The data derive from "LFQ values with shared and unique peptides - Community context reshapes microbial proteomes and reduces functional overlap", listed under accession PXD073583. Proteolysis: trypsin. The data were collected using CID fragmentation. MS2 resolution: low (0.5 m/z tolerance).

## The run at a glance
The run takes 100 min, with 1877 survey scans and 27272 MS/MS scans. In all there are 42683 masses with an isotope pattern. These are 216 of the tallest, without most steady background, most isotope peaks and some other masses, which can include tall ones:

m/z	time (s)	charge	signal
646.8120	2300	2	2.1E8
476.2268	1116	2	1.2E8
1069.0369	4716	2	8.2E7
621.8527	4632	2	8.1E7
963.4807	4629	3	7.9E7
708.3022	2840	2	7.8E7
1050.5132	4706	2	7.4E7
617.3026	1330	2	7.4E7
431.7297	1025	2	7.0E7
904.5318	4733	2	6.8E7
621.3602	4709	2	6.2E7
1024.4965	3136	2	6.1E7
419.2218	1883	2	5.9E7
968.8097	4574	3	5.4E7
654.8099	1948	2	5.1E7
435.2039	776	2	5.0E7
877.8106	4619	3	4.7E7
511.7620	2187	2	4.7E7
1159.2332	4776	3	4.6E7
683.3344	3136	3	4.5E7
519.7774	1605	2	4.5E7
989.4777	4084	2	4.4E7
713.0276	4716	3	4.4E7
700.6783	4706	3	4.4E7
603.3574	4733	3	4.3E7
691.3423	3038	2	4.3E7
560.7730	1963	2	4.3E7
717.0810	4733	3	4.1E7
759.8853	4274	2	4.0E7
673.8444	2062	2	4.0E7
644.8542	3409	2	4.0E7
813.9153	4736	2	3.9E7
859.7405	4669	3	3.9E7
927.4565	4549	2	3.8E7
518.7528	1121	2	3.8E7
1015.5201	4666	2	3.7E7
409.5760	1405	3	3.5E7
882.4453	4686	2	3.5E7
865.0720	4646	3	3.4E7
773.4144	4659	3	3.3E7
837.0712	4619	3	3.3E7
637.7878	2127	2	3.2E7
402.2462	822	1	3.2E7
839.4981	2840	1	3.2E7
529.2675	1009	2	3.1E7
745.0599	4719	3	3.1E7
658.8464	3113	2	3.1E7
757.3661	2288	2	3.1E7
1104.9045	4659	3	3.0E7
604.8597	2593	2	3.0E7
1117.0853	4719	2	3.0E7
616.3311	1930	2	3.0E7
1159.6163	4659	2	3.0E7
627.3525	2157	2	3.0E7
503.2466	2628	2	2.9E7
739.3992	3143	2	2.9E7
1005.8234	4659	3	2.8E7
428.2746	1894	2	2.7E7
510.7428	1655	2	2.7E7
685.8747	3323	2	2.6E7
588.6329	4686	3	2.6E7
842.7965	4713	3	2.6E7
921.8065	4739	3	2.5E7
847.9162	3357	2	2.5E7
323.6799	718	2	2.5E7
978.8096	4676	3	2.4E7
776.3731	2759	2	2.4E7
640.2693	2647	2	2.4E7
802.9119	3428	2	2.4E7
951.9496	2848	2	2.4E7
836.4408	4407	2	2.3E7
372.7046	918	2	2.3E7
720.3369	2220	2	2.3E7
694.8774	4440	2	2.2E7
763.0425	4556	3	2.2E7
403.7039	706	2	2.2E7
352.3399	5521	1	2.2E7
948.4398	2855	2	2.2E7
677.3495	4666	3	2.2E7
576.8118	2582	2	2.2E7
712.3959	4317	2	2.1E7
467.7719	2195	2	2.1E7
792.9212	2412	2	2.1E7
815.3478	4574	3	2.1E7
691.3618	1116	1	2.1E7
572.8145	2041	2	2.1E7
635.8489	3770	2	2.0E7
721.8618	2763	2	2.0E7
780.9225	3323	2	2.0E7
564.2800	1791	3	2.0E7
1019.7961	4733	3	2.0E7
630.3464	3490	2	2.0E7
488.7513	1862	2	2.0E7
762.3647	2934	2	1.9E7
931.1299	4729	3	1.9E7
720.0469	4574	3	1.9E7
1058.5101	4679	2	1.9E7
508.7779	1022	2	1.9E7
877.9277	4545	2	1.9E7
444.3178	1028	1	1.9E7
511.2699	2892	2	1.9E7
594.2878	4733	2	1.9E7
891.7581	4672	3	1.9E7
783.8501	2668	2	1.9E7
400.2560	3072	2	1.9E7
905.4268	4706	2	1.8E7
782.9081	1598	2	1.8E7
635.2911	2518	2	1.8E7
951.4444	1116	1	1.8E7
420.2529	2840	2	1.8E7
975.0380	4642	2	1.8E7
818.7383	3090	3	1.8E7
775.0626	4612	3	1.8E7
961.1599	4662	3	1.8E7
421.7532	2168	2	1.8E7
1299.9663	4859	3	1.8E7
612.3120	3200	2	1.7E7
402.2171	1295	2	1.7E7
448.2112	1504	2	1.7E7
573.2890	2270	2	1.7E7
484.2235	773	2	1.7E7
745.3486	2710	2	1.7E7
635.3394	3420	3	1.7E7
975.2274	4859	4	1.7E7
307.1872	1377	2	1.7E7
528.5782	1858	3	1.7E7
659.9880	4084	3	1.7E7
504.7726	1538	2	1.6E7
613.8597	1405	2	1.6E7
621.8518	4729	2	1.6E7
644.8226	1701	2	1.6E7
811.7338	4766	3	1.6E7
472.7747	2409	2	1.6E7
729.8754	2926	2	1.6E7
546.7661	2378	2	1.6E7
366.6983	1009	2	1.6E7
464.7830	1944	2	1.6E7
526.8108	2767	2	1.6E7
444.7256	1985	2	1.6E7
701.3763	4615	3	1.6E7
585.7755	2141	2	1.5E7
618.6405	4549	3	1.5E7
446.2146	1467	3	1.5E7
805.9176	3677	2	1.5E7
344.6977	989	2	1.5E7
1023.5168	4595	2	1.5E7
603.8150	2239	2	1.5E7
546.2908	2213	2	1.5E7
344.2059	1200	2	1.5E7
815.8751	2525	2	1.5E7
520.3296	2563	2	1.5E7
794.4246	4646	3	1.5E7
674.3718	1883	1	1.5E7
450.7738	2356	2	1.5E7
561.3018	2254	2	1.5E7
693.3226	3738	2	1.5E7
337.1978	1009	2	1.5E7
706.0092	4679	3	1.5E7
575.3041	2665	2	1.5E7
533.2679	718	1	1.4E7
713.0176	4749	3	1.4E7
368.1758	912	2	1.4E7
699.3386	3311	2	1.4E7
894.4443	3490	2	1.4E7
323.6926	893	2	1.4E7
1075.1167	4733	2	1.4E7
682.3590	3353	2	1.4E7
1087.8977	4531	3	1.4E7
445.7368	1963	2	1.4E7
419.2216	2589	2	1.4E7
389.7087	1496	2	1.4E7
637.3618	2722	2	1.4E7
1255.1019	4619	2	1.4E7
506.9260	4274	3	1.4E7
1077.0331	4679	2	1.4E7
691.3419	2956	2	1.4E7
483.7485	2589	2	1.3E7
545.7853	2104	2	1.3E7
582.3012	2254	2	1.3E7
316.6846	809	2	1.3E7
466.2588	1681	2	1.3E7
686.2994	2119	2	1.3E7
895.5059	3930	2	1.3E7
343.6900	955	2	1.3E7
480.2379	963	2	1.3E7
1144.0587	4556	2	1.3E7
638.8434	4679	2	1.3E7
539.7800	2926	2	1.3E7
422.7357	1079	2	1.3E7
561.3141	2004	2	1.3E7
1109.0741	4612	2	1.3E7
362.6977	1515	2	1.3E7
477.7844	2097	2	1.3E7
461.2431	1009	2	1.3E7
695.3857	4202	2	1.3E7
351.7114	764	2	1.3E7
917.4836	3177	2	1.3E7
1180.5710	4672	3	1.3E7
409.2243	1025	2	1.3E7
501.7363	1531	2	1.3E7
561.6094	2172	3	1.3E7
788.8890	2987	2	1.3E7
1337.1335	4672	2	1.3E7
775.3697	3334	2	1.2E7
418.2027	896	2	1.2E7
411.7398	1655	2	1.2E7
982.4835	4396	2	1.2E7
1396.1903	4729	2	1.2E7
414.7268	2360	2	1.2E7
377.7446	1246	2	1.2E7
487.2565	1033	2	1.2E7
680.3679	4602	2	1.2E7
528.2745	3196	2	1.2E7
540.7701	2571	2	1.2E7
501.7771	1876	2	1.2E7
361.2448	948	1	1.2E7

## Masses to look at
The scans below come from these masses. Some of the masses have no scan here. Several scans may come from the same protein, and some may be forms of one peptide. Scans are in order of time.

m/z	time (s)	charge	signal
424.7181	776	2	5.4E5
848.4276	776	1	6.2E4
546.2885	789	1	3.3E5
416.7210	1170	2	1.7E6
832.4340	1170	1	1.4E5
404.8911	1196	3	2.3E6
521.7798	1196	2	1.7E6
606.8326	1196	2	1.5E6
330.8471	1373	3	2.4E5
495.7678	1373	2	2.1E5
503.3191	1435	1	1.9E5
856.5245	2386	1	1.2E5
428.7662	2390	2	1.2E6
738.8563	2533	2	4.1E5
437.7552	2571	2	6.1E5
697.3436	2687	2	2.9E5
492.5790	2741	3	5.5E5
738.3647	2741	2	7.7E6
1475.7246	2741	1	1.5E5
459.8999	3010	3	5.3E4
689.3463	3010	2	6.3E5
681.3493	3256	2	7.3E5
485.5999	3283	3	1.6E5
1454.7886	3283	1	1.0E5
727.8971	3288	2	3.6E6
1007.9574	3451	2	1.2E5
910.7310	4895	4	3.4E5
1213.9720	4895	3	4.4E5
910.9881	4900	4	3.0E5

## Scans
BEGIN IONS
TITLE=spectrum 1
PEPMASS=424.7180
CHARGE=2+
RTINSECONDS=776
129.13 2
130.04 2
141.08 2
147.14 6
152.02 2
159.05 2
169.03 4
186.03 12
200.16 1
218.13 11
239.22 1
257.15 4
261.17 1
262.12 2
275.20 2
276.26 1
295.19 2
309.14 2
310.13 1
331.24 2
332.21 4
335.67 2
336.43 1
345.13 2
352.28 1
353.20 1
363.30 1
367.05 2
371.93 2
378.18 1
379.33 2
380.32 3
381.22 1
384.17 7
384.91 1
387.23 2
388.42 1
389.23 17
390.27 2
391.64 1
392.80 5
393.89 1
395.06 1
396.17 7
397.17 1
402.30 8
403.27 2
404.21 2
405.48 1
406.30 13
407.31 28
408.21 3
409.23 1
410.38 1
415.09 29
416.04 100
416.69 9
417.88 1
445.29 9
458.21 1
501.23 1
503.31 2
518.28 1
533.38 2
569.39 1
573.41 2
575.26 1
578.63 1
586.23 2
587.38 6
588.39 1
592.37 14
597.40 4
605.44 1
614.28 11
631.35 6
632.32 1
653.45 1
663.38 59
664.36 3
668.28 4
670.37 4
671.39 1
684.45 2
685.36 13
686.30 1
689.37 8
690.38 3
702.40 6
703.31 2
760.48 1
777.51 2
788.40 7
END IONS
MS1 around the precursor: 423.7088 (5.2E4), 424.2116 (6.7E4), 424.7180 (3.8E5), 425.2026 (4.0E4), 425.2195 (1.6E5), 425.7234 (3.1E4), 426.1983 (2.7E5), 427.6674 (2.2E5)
Ion assignments: 147.14 (y1 +K) | 218.13 (y2 +A) | 445.29 (y4 +NI) | 592.37 (y5 +M[Oxidation]) | 663.38 (y6 +A) | 332.21 (y6++) | 389.23 (y7++ +N) | 186.03 (b2 +AN) | 257.15 (b3 +A) | 404.21 (b4 +M[Oxidation]) | 631.35 (b6 +NI) | 702.40 (b7 +A) | 130.04 (y1-NH3) | 169.03 (b2-NH3) | 614.28 (b6-NH3) | 685.36 (b7-NH3) | 416.04 (prec-H2O++) | 416.69 (prec-NH3++) | 632.32 (b6 M+1) | 664.36 (y6 M+1) | 686.30 (b7-NH3 M+1) | 703.31 (b7 M+1)
First choice: ANAM[Oxidation]NIAK (almost certain)

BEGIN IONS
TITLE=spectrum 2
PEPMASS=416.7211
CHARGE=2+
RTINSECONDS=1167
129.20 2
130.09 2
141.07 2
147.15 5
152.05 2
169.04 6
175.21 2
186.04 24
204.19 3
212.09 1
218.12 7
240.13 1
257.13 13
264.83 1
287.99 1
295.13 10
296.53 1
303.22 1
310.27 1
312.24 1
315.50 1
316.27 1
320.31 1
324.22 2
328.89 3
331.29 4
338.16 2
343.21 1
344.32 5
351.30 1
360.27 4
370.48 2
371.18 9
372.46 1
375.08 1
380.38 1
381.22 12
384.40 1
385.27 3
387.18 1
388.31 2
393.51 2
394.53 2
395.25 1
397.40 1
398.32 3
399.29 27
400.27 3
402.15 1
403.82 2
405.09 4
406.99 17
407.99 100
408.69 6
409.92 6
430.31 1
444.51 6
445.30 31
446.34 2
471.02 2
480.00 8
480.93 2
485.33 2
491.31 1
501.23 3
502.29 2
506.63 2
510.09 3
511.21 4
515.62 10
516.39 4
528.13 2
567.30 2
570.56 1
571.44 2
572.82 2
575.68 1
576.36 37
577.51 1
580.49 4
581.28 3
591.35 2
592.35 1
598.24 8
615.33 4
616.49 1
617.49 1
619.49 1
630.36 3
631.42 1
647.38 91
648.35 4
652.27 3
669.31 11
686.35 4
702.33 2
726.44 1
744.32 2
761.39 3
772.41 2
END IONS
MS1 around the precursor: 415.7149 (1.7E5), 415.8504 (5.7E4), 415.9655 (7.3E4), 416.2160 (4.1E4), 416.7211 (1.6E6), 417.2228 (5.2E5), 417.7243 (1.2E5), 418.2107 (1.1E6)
Compared with scan 1, the neutral mass is about 15.99 Da lighter. The peaks in common include scan 1's b2, b3, y1, y2 and y4. Shifted by that mass: scan 1's b4 to 388.31, b6 to 615.33, b7 to 686.35, y5 to 576.36, y6 to 647.38.
Ion assignments: 147.15 (y1 +K) | 218.12 (y2 +A) | 331.29 (y3 +I) | 445.30 (y4 +N) | 576.36 (y5 +M) | 647.38 (y6 +A) | 324.22 (y6++) | 761.39 (y7 +N) | 381.22 (y7++) | 186.04 (b2 +AN) | 257.13 (b3 +A) | 388.31 (b4 +M) | 615.33 (b6 +NI) | 686.35 (b7 +A) | 129.20 (y1-H2O) | 630.36 (y6-NH3) | 169.04 (b2-NH3) | 371.18 (b4-NH3) | 598.24 (b6-NH3) | 669.31 (b7-NH3) | 407.99 (prec-H2O++) | 446.34 (y4 M+1) | 577.51 (y5 M+1) | 616.49 (b6 M+1) | 631.42 (y6-NH3 M+1) | 648.35 (y6 M+1)
First choice: ANAMNIAK (almost certain)

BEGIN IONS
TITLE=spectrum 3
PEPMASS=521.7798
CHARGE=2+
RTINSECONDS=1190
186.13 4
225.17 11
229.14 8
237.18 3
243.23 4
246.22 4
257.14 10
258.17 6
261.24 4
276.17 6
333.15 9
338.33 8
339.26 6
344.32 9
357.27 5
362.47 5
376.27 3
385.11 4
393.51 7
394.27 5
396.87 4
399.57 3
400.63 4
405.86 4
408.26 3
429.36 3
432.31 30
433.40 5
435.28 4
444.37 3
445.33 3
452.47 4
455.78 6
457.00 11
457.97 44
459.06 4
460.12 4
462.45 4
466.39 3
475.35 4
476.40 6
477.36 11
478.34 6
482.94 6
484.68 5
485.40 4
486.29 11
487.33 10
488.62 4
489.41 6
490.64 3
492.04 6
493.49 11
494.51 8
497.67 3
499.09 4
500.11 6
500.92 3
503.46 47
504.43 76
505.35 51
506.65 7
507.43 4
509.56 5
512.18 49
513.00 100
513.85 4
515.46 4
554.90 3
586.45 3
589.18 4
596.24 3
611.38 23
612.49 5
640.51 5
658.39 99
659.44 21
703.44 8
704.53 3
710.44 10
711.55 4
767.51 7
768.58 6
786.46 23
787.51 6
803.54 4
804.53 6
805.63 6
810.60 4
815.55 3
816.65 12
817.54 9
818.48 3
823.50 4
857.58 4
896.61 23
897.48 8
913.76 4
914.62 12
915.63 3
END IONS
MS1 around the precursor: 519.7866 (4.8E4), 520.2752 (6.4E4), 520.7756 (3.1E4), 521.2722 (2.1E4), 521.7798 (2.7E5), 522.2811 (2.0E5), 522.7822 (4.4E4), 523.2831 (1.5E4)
Ion assignments: 276.17 (y2 +EK) | 333.15 (y3 +G) | 432.31 (y4 +V) | 658.39 (y6 +PE) | 786.46 (y7 +K) | 857.58 (y8 +A) | 914.62 (y9 +G) | 457.97 (y9++) | 493.49 (y10++ +A) | 186.13 (b3 +GAG) | 257.14 (b4 +A) | 611.38 (b7 +KPE) | 710.44 (b8 +V) | 767.51 (b9 +G) | 229.14 (a4) | 896.61 (b10 or y9-H2O) | 513.00 (prec-H2O++) | 433.40 (y4 M+1) | 612.49 (b7 M+1) | 659.44 (y6 M+1) | 711.55 (b8 M+1) | 787.51 (y7 M+1) | 915.63 (y9 M+1)
First choice: GAGAKPEVGEK (almost certain)

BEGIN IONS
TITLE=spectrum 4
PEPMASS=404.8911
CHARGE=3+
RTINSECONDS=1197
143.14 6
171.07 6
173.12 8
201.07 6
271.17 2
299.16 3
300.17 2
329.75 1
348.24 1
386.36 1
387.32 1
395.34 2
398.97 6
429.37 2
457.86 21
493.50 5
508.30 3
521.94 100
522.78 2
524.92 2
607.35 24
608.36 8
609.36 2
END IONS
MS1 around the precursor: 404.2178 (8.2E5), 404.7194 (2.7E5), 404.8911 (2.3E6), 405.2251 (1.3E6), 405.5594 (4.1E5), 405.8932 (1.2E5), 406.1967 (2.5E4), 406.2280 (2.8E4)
Ion assignments: 457.86 (y9++) | 493.50 (y10++ +A) | 521.94 (y11++ +G) | 171.07 (b2 +GL) | 299.16 (b4 +GA) | 143.14 (a2) | 271.17 (a4) | 398.97 (prec-H2O+++)
First choice: GLGAGAKPEVGEK (highly likely)

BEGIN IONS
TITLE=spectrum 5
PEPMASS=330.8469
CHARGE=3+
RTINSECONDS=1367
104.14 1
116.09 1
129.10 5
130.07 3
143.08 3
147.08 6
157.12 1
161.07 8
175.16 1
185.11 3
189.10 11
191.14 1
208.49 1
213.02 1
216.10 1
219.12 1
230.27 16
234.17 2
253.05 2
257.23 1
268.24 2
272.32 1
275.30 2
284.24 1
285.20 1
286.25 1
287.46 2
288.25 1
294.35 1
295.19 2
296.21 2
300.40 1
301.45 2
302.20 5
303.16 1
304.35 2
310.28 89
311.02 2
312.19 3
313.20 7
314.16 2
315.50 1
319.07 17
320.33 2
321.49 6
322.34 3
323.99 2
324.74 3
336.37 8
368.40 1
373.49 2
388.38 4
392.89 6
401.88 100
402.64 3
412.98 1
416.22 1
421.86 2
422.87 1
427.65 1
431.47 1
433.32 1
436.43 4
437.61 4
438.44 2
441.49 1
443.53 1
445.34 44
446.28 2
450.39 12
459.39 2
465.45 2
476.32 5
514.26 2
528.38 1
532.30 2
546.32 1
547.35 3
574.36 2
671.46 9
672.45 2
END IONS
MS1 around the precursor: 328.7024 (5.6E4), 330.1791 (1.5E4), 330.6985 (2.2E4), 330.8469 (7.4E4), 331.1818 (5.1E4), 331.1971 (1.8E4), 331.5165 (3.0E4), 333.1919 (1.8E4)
Ion assignments: 147.08 (y1 +K) | 388.38 (y3 +LK) | 459.39 (y4 +A) | 230.27 (y4++) | 671.46 (y6 +PD) | 336.37 (y6++) | 401.88 (y7++ +M) | 445.34 (y8++ +S) | 189.10 (b2 +TS) | 320.33 (b3 +M) | 532.30 (b5 +PD) | 672.45 (y6 M+1)
First choice: TSMPDALKK (almost certain)

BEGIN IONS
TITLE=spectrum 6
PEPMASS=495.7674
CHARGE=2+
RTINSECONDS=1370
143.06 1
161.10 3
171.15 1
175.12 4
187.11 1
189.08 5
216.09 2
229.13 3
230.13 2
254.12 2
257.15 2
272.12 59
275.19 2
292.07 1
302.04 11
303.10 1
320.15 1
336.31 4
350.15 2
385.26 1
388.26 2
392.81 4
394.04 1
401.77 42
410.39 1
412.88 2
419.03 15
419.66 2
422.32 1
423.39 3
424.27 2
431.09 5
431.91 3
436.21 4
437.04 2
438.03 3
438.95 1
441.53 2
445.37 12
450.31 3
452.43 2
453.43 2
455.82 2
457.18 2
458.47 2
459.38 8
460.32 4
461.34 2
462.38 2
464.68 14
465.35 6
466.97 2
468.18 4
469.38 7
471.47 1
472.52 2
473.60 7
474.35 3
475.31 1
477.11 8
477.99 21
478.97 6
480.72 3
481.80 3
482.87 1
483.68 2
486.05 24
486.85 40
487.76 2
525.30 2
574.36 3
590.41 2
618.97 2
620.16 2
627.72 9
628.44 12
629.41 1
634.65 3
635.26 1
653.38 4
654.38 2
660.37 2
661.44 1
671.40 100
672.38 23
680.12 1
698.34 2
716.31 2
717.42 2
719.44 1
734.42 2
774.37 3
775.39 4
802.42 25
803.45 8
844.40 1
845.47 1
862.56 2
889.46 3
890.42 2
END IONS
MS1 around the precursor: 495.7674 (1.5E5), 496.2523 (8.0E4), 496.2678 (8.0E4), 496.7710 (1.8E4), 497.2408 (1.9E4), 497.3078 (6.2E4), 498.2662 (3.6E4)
The same neutral mass as scan 5, at another charge and at about the same time. Recurring here: scan 5's b2, y4, y6, y7++ and y8++.
Ion assignments: 275.19 (y2 +KK) | 459.38 (y4 +AL) | 574.36 (y5 +D) | 671.40 (y6 +P) | 802.42 (y7 +M) | 401.77 (y7++) | 889.46 (y8 +S) | 445.37 (y8++) | 189.08 (b2 +TS) | 716.31 (b7) | 653.38 (y6-H2O) | 302.04 (b3-H2O) | 161.10 (a2) | 486.85 (prec-H2O++) | 672.38 (y6 M+1) | 803.45 (y7 M+1) | 890.42 (y8 M+1)
First choice: TSMPDALKK (almost certain)

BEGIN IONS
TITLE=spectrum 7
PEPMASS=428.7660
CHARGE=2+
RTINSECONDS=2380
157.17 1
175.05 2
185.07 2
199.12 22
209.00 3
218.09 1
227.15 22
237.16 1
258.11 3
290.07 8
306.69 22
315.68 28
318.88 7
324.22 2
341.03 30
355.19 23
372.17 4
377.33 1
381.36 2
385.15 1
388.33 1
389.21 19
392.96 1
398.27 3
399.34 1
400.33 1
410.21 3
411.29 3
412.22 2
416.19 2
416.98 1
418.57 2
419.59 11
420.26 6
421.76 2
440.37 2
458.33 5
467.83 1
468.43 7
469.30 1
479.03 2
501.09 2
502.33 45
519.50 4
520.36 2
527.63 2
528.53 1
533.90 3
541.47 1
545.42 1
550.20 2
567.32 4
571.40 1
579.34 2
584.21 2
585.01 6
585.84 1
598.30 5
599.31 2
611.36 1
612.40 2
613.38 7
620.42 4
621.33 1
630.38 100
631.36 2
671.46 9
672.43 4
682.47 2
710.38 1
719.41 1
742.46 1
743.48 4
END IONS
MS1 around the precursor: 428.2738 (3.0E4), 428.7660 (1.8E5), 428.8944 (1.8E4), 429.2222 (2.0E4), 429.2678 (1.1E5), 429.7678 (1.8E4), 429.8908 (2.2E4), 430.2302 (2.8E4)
Ion assignments: 175.05 (y1 +R) | 290.07 (y2 +D) | 389.21 (y3 +V) | 502.33 (y4 +I) | 630.38 (y5 +Q) | 315.68 (y5++) | 743.48 (y6 +L) | 227.15 (b2 +LL) | 355.19 (b3 +Q) | 468.43 (b4 +I) | 567.32 (b5 +V) | 613.38 (y5-NH3) | 306.69 (y5-H2O++) | 199.12 (a2) | 419.59 (prec-H2O++) | 469.30 (b4 M+1) | 631.36 (y5 M+1)
First choice: LLQIVDR (almost certain)

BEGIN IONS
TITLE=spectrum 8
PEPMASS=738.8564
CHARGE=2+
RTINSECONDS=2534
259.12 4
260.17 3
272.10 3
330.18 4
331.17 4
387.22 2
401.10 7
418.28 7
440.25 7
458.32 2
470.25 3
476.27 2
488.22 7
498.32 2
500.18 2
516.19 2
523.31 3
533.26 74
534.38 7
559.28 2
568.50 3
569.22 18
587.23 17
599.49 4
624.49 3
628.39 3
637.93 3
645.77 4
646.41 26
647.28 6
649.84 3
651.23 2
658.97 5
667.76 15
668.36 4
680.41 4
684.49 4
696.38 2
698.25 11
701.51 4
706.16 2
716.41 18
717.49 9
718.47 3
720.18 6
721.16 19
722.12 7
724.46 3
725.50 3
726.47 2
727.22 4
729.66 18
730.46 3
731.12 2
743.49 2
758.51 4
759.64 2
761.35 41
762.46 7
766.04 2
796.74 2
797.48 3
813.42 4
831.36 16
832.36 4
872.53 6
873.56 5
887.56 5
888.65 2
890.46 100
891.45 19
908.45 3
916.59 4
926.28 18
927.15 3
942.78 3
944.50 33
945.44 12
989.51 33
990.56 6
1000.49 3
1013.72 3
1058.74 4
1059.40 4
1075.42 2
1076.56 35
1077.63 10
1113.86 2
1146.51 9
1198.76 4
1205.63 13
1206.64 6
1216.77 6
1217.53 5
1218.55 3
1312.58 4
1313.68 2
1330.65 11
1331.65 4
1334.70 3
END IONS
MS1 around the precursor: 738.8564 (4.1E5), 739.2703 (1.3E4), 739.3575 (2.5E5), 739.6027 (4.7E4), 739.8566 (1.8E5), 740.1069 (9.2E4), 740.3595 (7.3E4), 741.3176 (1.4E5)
Ion assignments: 260.17 (y2 +LK) | 331.17 (y3 +A) | 418.28 (y4 +S) | 533.26 (y5 +N[Deamidated]) | 646.41 (y6 +I) | 761.35 (y7 +D) | 890.46 (y8 +E) | 989.51 (y9 +V) | 1076.56 (y10 +S) | 1205.63 (y11 +E) | 1334.70 (y12 +E) | 667.76 (y12++) | 272.10 (b3 +AAE) | 401.10 (b4 +E) | 488.22 (b5 +S) | 587.23 (b6 +V) | 716.41 (b7 +E) | 831.36 (b8 +D) | 944.50 (b9 +I) | 1059.40 (b10 +N[Deamidated]) | 1146.51 (b11 +S) | 1330.65 (b13 +AL) | 628.39 (y6-H2O) | 743.49 (y7-H2O) | 872.53 (y8-H2O) | 470.25 (b5-H2O) | 569.22 (b6-H2O) | 698.25 (b7-H2O) | 813.42 (b8-H2O) | 1312.58 (b13-H2O) | 559.28 (a6) | 729.66 (prec-H2O++) | 534.38 (y5 M+1) | 647.28 (y6 M+1) | 717.49 (b7 M+1) | 762.46 (y7 M+1) | 832.36 (b8 M+1) | 891.45 (y8 M+1) | 945.44 (b9 M+1) | 990.56 (y9 M+1) | 1077.63 (y10 M+1) | 1206.64 (y11 M+1) | 1331.65 (b13 M+1)
First choice: AAEESVEDIN[Deamidated]SALK (almost certain)

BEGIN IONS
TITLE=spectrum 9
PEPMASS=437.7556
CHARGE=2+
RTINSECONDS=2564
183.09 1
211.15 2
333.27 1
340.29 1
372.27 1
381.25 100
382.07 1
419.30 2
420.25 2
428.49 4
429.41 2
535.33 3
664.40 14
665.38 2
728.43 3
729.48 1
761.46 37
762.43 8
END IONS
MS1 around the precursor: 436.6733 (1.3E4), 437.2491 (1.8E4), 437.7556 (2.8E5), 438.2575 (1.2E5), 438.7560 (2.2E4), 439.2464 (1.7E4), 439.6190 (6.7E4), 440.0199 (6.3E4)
Ion assignments: 535.33 (y4) | 664.40 (y5 +E) | 761.46 (y6 +P) | 381.25 (y6++) | 211.15 (b2 +IP) | 728.43 (b6) | 665.38 (y5 M+1) | 729.48 (b6 M+1) | 762.43 (y6 M+1)
First choice: IPEFLQK (almost certain)

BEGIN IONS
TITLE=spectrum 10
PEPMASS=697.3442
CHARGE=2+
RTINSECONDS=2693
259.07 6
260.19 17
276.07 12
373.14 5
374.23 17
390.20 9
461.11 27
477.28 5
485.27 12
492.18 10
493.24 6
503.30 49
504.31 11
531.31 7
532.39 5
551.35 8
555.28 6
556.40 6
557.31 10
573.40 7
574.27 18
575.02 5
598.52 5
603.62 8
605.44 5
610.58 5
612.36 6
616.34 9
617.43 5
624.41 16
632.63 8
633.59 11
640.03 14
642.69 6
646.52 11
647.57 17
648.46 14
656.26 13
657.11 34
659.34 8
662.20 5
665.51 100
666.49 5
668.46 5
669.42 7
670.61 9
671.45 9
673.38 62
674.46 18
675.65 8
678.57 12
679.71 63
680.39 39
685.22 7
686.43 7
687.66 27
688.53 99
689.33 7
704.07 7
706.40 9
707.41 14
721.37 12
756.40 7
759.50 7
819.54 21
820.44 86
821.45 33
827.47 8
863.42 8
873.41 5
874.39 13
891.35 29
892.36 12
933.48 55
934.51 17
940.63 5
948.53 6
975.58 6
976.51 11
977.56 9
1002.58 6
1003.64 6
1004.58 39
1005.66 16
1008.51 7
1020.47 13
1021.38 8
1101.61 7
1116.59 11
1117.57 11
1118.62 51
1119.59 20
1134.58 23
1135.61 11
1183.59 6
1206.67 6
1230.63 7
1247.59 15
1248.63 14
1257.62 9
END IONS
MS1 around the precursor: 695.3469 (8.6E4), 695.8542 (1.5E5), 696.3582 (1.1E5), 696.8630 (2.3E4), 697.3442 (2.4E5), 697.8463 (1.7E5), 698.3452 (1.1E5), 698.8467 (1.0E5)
Ion assignments: 260.19 (y2 +LK) | 374.23 (y3 +N) | 503.30 (y4 +E) | 616.34 (y5 +I) | 673.38 (y6 +G) | 820.44 (y7 +M[Oxidation]) | 933.48 (y8 +L) | 1004.58 (y9 +A) | 1118.62 (y10 +N) | 276.07 (b2 +M[Oxidation]Q) | 390.20 (b3 +N) | 461.11 (b4 +A) | 574.27 (b5 +L) | 721.37 (b6 +M[Oxidation]) | 891.35 (b8 +GI) | 1020.47 (b9 +E) | 1134.58 (b10 +N) | 1247.59 (b11 +L) | 485.27 (y4-H2O) | 1101.61 (y10-NH3) | 259.07 (b2-NH3) | 373.14 (b3-NH3) | 556.40 (b5-H2O) | 557.31 (b5-NH3) | 873.41 (b8-H2O) | 874.39 (b8-NH3) | 1002.58 (b9-H2O) | 1230.63 (b11-NH3) | 863.42 (a8) | 688.53 (prec-H2O++) | 504.31 (y4 M+1) | 674.46 (y6 M+1) | 821.45 (y7 M+1) | 892.36 (b8 M+1) | 934.51 (y8 M+1) | 1005.66 (y9 M+1) | 1021.38 (b9 M+1) | 1119.59 (y10 M+1) | 1135.61 (b10 M+1) | 1248.63 (b11 M+1)
First choice: M[Oxidation]QNALM[Oxidation]GIENLK (almost certain)

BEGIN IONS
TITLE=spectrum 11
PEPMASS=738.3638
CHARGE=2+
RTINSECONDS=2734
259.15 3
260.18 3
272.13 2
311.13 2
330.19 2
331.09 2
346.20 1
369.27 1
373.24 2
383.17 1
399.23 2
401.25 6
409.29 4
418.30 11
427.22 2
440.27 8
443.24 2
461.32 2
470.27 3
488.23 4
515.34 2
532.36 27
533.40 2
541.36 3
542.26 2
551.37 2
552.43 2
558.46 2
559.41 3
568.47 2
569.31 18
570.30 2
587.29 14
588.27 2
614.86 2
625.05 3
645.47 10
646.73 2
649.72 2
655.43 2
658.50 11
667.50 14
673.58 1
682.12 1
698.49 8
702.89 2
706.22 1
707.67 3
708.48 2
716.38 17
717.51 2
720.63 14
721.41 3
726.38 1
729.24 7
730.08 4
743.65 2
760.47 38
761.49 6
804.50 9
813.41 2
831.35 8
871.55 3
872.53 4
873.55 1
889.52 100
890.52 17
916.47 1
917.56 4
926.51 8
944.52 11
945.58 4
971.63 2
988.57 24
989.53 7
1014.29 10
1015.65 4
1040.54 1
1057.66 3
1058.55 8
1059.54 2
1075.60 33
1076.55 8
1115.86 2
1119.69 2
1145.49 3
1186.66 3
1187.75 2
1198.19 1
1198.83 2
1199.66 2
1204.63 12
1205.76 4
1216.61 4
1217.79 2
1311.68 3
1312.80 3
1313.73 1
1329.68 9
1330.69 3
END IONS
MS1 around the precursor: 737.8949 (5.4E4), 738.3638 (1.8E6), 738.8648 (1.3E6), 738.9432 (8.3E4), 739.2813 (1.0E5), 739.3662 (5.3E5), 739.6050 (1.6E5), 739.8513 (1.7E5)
Against scan 8, this peptide measures about 0.99 Da lighter. Shared peaks include scan 8's b5, b6, b7, b8, b9, y2, y4 and y12++.
Ion assignments: 260.18 (y2 +LK) | 418.30 (y4 +SA) | 532.36 (y5 +N) | 645.47 (y6 +I) | 760.47 (y7 +D) | 889.52 (y8 +E) | 988.57 (y9 +V) | 1075.60 (y10 +S) | 1204.63 (y11 +E) | 667.50 (y12++ +E) | 702.89 (y13++ +A) | 488.23 (b5) | 587.29 (b6 +V) | 716.38 (b7 +E) | 831.35 (b8 +D) | 944.52 (b9 +I) | 1058.55 (b10 +N) | 1145.49 (b11 +S) | 1216.61 (b12 +A) | 1329.68 (b13 +L) | 515.34 (y5-NH3) | 871.55 (y8-H2O) | 872.53 (y8-NH3) | 1057.66 (y10-H2O) | 1186.66 (y11-H2O) | 658.50 (y12-H2O++) | 470.27 (b5-H2O) | 569.31 (b6-H2O) | 698.49 (b7-H2O) | 926.51 (b9-H2O) | 1311.68 (b13-H2O) | 559.41 (a6) | 533.40 (y5 M+1) | 588.27 (b6 M+1) | 717.51 (b7 M+1) | 761.49 (y7 M+1) | 873.55 (y8-NH3 M+1) | 890.52 (y8 M+1) | 945.58 (b9 M+1) | 989.53 (y9 M+1) | 1059.54 (b10 M+1) | 1076.55 (y10 M+1) | 1187.75 (y11-H2O M+1) | 1205.76 (y11 M+1) | 1217.79 (b12 M+1) | 1330.69 (b13 M+1)
First choice: AAEESVEDINSALK (almost certain)

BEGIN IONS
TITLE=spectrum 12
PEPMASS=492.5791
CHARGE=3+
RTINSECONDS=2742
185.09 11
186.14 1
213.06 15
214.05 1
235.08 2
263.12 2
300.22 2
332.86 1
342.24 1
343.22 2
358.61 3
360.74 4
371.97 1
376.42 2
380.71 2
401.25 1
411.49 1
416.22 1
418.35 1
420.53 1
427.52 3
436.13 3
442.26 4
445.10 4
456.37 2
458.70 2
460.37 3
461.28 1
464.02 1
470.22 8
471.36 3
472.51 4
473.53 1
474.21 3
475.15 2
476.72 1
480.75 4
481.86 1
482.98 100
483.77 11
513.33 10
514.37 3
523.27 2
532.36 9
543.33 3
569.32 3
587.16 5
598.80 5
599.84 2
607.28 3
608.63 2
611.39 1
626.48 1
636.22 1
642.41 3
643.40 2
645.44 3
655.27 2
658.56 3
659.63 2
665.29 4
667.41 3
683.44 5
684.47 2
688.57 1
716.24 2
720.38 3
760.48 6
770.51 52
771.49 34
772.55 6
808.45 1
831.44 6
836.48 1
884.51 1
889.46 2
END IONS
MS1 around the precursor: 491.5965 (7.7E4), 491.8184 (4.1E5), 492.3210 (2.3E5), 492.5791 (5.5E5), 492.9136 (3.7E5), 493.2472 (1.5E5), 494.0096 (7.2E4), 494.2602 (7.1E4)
The same neutral mass as scan 11, in a different charge state and at about the same time. Shared peaks include that scan's b8, y5, y6, y7, y8 and y12++.
Ion assignments: 532.36 (y5) | 645.44 (y6 +I) | 760.48 (y7 +D) | 380.71 (y7++) | 889.46 (y8 +E) | 667.41 (y12++) | 831.44 (b8) | 470.22 (b5-H2O) | 569.32 (b6-H2O) | 471.36 (b5-H2O M+1)
First choice: AAEESVEDINSALK (highly likely)

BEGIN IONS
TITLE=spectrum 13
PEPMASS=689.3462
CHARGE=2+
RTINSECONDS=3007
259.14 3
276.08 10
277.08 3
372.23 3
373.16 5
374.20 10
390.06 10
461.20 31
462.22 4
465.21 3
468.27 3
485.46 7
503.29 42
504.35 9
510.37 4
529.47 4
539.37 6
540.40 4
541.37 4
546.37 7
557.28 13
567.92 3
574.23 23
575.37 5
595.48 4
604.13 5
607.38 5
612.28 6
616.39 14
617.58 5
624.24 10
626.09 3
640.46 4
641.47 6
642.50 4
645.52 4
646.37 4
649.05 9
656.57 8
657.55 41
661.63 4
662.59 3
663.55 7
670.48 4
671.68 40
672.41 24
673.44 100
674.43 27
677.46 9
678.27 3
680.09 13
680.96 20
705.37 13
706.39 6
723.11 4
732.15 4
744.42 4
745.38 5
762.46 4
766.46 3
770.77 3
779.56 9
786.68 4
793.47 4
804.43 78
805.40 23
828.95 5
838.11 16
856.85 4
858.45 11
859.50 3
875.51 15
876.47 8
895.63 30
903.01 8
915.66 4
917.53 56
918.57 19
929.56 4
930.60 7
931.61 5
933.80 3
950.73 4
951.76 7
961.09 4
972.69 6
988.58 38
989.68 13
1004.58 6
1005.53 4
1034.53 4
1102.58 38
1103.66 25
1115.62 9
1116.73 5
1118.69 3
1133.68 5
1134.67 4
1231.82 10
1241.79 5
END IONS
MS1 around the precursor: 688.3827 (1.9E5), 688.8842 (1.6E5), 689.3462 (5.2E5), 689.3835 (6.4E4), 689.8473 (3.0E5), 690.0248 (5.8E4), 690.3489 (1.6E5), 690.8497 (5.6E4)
Compared with scan 10, the neutral mass is about 16.00 Da lighter. Recurring here: that scan's b2, b3, b4, b5, y3, y4, y5 and y6. Moved by the same mass: scan 10's b6 to 705.37, b8 to 875.51, b9 to 1004.58, y7 to 804.43, y8 to 917.53.
Ion assignments: 374.20 (y3 +NLK) | 503.29 (y4 +E) | 616.39 (y5 +I) | 673.44 (y6 +G) | 804.43 (y7 +M) | 917.53 (y8 +L) | 988.58 (y9 +A) | 1102.58 (y10 +N) | 276.08 (b2 +M[Oxidation]Q) | 390.06 (b3 +N) | 461.20 (b4 +A) | 574.23 (b5 +L) | 705.37 (b6 +M) | 762.46 (b7 +G) | 875.51 (b8 +I) | 1004.58 (b9 +E) | 259.14 (b2-NH3) | 372.23 (b3-H2O) | 373.16 (b3-NH3) | 557.28 (b5-NH3) | 744.42 (b7-H2O) | 745.38 (b7-NH3) | 858.45 (b8-NH3) | 546.37 (a5) | 462.22 (b4 M+1) | 504.35 (y4 M+1) | 575.37 (b5 M+1) | 617.58 (y5 M+1) | 674.43 (y6 M+1) | 706.39 (b6 M+1) | 805.40 (y7 M+1) | 859.50 (b8-NH3 M+1) | 876.47 (b8 M+1) | 918.57 (y8 M+1) | 989.68 (y9 M+1) | 1005.53 (b9 M+1) | 1103.66 (y10 M+1)
First choice: M[Oxidation]QNALMGIENLK (almost certain)

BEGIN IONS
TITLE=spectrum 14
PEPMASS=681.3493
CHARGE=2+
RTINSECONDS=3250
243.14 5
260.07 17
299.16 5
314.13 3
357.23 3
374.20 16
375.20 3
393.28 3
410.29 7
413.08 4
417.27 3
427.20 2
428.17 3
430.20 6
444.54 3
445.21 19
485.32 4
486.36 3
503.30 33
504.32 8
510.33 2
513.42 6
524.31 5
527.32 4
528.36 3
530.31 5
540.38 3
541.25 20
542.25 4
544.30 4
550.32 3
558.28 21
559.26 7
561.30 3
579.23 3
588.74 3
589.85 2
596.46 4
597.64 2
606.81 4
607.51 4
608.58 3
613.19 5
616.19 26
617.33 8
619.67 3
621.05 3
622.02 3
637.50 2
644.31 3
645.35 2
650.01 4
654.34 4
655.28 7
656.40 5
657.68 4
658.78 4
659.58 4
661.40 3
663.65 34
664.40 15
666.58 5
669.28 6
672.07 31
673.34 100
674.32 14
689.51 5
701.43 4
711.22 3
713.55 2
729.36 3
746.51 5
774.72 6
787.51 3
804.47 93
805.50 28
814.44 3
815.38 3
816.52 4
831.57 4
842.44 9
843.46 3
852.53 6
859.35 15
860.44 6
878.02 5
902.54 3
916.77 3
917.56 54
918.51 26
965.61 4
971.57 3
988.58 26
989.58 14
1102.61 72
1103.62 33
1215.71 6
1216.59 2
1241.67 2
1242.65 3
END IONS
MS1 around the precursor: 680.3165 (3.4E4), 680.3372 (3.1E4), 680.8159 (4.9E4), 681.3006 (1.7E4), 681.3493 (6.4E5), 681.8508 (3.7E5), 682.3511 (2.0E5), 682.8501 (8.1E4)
Against scan 13, this peptide measures about 15.99 Da lighter. Recurring here: scan 13's y4, y6, y7, y8, y9 and y10. Shifted by that mass: scan 13's b4 to 445.21, b5 to 558.28, b8 to 859.35.
Ion assignments: 503.30 (y4) | 673.34 (y6 +GI) | 804.47 (y7 +M) | 917.56 (y8 +L) | 988.58 (y9 +A) | 1102.61 (y10 +N) | 445.21 (b4) | 558.28 (b5 +L) | 859.35 (b8 +MGI) | 1215.71 (b11 +ENL) | 485.32 (y4-H2O) | 427.20 (b4-H2O) | 428.17 (b4-NH3) | 540.38 (b5-H2O) | 541.25 (b5-NH3) | 729.36 (b7-NH3) | 842.44 (b8-NH3) | 417.27 (a4) | 530.31 (a5) | 260.07 (b2 or y2) | 374.20 (b3 or y3) | 616.19 (y11++ or y5) | 672.07 (prec-H2O++) | 504.32 (y4 M+1) | 542.25 (b5-NH3 M+1) | 559.26 (b5 M+1) | 674.32 (y6 M+1) | 805.50 (y7 M+1) | 843.46 (b8-NH3 M+1) | 860.44 (b8 M+1) | 918.51 (y8 M+1) | 989.58 (y9 M+1) | 1103.62 (y10 M+1) | 1216.59 (b11 M+1)
First choice: MQNALMGIENLK (almost certain)

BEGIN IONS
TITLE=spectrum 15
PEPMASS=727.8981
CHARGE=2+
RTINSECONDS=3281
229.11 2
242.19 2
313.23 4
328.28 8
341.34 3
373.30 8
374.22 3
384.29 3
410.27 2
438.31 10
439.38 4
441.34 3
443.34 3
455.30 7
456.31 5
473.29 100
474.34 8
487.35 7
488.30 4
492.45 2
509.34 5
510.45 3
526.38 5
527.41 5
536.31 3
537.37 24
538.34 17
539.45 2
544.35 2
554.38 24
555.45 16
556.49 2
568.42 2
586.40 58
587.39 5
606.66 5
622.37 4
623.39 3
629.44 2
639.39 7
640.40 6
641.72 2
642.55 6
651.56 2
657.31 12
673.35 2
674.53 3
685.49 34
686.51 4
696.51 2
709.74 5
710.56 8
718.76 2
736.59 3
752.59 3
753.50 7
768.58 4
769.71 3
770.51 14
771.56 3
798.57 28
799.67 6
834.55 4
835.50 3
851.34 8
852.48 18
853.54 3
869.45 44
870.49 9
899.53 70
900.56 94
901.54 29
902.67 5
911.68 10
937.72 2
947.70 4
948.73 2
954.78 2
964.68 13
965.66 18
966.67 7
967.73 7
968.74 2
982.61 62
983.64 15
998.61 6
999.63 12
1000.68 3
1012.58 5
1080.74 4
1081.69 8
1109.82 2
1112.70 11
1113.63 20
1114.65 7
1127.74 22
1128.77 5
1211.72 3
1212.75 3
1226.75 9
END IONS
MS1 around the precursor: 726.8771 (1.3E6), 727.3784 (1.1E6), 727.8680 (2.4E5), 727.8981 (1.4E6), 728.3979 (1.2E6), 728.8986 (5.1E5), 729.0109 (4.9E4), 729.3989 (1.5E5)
Ion assignments: 473.29 (y4) | 586.40 (y5 +I) | 685.49 (y6 +V) | 798.57 (y7 +I) | 911.68 (y8 +L) | 1127.74 (y10 +DT) | 1226.75 (y11 +V) | 229.11 (b2 +NN) | 328.28 (b3 +V) | 443.34 (b4 +D) | 544.35 (b5 +T) | 657.31 (b6 +L) | 770.51 (b7 +I) | 869.45 (b8 +V) | 982.61 (b9 +I) | 455.30 (y4-H2O) | 568.42 (y5-H2O) | 526.38 (b5-H2O) | 639.39 (b6-H2O) | 753.50 (b7-NH3) | 852.48 (b8-NH3) | 964.68 (b9-H2O) | 965.66 (b9-NH3) | 629.44 (a6) | 474.34 (y4 M+1) | 587.39 (y5 M+1) | 686.51 (y6 M+1) | 771.56 (b7 M+1) | 799.67 (y7 M+1) | 853.54 (b8-NH3 M+1) | 870.49 (b8 M+1) | 966.67 (b9-NH3 M+1) | 983.64 (b9 M+1) | 1128.77 (y10 M+1)
First choice: NNVDTLIVIPNDK (almost certain)

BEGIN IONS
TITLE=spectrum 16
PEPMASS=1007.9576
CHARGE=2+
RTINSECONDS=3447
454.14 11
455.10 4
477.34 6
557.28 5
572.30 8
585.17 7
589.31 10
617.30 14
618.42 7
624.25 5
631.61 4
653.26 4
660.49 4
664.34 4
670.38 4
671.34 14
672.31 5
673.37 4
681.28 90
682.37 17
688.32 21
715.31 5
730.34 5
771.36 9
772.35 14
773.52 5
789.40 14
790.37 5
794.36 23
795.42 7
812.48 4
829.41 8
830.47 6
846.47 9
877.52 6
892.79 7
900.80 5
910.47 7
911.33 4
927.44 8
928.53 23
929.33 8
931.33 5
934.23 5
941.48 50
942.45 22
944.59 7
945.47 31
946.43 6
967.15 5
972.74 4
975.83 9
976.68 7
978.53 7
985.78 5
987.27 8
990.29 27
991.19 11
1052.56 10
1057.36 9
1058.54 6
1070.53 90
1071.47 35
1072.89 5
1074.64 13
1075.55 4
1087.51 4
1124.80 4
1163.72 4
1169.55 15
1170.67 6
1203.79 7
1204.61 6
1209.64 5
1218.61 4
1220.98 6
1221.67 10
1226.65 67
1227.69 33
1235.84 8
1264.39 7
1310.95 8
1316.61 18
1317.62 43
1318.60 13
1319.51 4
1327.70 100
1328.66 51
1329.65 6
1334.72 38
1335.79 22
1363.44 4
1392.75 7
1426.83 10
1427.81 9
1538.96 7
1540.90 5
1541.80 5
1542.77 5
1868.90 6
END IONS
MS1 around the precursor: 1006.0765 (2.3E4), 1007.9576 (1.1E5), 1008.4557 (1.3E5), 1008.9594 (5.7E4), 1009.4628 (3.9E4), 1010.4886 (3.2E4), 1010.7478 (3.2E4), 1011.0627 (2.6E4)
Ion assignments: 477.34 (y4) | 624.25 (y5 +M[Oxidation]) | 681.28 (y6 +G) | 794.36 (y7 +I) | 941.48 (y8 +F) | 1070.53 (y9 +E) | 1169.55 (y10 +V) | 1226.65 (y11 +G) | 1327.70 (y12 +T) | 1426.83 (y13 +V) | 1540.90 (y14 +N) | 589.31 (b5) | 688.32 (b6 +V) | 789.40 (b7 +T) | 846.47 (b8 +G) | 945.47 (b9 +V) | 1074.64 (b10 +E) | 1221.67 (b11 +F) | 1334.72 (b12 +I) | 1868.90 (b17) | 1052.56 (y9-H2O) | 1209.64 (y11-NH3) | 572.30 (b5-NH3) | 670.38 (b6-H2O) | 671.34 (b6-NH3) | 771.36 (b7-H2O) | 772.35 (b7-NH3) | 829.41 (b8-NH3) | 927.44 (b9-H2O) | 928.53 (b9-NH3) | 1316.61 (b12-H2O) | 1317.62 (b12-NH3) | 672.31 (b6-NH3 M+1) | 682.37 (y6 M+1) | 773.52 (b7-NH3 M+1) | 790.37 (b7 M+1) | 795.42 (y7 M+1) | 929.33 (b9-NH3 M+1) | 942.45 (y8 M+1) | 946.43 (b9 M+1) | 1071.47 (y9 M+1) | 1075.55 (b10 M+1) | 1170.67 (y10 M+1) | 1227.69 (y11 M+1) | 1318.60 (b12-NH3 M+1) | 1328.66 (y12 M+1) | 1335.79 (b12 M+1) | 1427.81 (y13 M+1) | 1541.80 (y14 M+1)
First choice: MVDENVTGVEFIGM[Oxidation]NTDK (almost certain)

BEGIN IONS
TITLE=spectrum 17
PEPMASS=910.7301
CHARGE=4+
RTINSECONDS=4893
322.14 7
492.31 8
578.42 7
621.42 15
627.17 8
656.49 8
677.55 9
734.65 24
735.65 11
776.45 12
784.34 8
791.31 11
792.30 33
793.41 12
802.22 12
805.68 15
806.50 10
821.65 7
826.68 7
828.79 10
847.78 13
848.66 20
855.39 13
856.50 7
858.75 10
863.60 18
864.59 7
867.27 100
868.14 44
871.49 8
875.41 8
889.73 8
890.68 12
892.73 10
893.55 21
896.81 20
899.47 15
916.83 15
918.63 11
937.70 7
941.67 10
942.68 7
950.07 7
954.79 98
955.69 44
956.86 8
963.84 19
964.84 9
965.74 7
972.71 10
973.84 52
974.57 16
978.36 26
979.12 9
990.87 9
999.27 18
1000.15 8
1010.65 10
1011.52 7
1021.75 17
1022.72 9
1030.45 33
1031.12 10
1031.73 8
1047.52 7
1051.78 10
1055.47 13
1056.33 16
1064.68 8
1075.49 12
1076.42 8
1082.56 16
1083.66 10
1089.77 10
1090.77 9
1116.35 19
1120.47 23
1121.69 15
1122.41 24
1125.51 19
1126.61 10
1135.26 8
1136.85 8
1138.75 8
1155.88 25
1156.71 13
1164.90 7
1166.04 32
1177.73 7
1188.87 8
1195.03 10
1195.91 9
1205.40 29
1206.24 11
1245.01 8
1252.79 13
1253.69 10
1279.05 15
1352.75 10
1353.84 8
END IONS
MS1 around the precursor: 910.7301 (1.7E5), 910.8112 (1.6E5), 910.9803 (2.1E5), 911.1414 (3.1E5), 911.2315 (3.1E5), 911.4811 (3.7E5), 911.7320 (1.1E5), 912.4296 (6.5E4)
Ion assignments: 578.42 (y5) | 792.30 (y7 +DV) | 863.60 (y8 +A) | 1010.65 (y9 +F) | 1125.51 (y10 +D) | 1352.75 (y12 +NL) | 867.27 (y16++) | 916.83 (y17++ +V) | 973.84 (y18++ +N) | 1030.45 (y19++ +I) | 1195.03 (y22++ +TDL) | 656.49 (b6) | 784.34 (b7 +Q) | 855.39 (b8 +A) | 1082.56 (b10 +VQ) | 1252.79 (b12 +GI) | 954.79 (b18++) | 1031.73 (b20++ +PG) | 677.55 (y6 or b13++) | 793.41 (y7 M+1) | 856.50 (b8 M+1) | 864.59 (y8 M+1) | 1011.52 (y9 M+1) | 1083.66 (b10 M+1) | 1126.61 (y10 M+1) | 1253.69 (b12 M+1)
First choice: ADEVLQQAVQGITDLINVPGLINLDFADVQTAMK (almost certain)

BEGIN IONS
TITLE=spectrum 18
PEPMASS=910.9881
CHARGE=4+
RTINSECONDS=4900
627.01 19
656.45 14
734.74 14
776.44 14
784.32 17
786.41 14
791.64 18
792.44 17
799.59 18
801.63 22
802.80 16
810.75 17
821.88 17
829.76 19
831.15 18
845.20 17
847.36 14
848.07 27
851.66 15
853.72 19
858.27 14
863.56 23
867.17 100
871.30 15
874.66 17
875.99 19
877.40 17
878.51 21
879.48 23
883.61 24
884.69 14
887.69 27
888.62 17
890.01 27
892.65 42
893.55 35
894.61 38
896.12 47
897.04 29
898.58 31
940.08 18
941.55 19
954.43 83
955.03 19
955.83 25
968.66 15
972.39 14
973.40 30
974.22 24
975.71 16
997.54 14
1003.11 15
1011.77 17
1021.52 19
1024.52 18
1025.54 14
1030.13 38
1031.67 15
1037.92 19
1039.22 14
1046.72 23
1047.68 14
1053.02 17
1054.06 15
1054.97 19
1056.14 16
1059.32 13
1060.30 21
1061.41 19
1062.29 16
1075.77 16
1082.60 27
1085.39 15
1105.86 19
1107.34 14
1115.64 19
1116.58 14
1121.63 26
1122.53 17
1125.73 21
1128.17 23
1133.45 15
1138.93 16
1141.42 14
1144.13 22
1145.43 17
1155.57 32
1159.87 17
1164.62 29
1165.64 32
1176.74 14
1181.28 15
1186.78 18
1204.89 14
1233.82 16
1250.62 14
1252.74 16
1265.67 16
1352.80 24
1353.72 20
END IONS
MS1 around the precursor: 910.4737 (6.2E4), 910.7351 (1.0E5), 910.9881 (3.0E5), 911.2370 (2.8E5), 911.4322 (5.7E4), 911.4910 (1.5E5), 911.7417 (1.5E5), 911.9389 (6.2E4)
Ion assignments: 863.56 (y8) | 1125.73 (y10 +DF) | 1352.80 (y12 +NL) | 867.17 (y16++) | 973.40 (y18++ +NV) | 1030.13 (y19++ +I) | 656.45 (b6) | 784.32 (b7 +Q) | 1082.60 (b10 +AVQ) | 1252.74 (b12 +GI) | 1003.11 (b19++) | 1031.67 (b20++ +G) | 896.12 (b17-H2O++) | 954.43 (b9 or b18++)
First choice: ADEVLQQAVQGITDLINVPGLINLDFADVQTAMK at M+1 (more likely than not)

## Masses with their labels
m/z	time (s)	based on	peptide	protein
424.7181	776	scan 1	ANAM[Oxidation]NIAK	ftsZ
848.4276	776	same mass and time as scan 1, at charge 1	ANAM[Oxidation]NIAK	ftsZ
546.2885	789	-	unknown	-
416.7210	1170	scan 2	ANAMNIAK	ftsZ
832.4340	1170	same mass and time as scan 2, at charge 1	ANAMNIAK	ftsZ
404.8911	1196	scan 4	GLGAGAKPEVGEK	ftsZ
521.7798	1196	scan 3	GAGAKPEVGEK	ftsZ
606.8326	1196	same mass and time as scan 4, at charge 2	GLGAGAKPEVGEK	ftsZ
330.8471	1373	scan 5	TSMPDALKK	ftsZ
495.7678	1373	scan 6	TSMPDALKK	ftsZ
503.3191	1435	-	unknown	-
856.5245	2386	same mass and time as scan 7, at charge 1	LLQIVDR	ftsZ
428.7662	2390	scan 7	LLQIVDR	ftsZ
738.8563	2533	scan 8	AAEESVEDIN[Deamidated]SALK	ftsZ
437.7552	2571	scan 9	IPEFLQK	ftsZ
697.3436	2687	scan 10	M[Oxidation]QNALM[Oxidation]GIENLK	ftsZ
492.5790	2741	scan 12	AAEESVEDINSALK	ftsZ
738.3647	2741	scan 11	AAEESVEDINSALK	ftsZ
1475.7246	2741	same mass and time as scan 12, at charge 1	AAEESVEDINSALK	ftsZ
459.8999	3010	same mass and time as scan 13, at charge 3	M[Oxidation]QNALMGIENLK	ftsZ
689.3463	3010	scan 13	M[Oxidation]QNALMGIENLK	ftsZ
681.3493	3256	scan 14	MQNALMGIENLK	ftsZ
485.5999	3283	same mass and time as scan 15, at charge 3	NNVDTLIVIPNDK	ftsZ
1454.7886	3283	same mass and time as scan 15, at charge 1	NNVDTLIVIPNDK	ftsZ
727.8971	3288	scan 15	NNVDTLIVIPNDK	ftsZ
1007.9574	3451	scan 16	MVDENVTGVEFIGM[Oxidation]NTDK	ftsZ
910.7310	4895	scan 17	ADEVLQQAVQGITDLINVPGLINLDFADVQTAMK	ftsZ
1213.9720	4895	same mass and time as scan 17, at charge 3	ADEVLQQAVQGITDLINVPGLINLDFADVQTAMK	ftsZ
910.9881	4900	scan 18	ADEVLQQAVQGITDLINVPGLINLDFADVQTAMK at M+1 (uncertain)	ftsZ, if the peptide is right

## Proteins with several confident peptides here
- Scans 1, 2, 3, 4, 5, 6, 7, 8, 9, 10, 11, 12, 13, 14, 15, 16 and 17: 11 peptides of Cell division protein FtsZ (ftsZ, A0A1M5TTR4, Butyrivibrio fibrisolvens). These scans cover residues 31-48, 69-95, 145-176, 178-220, 318-325 and 430-436 of its 437 residues. Scan 18 may belong here too.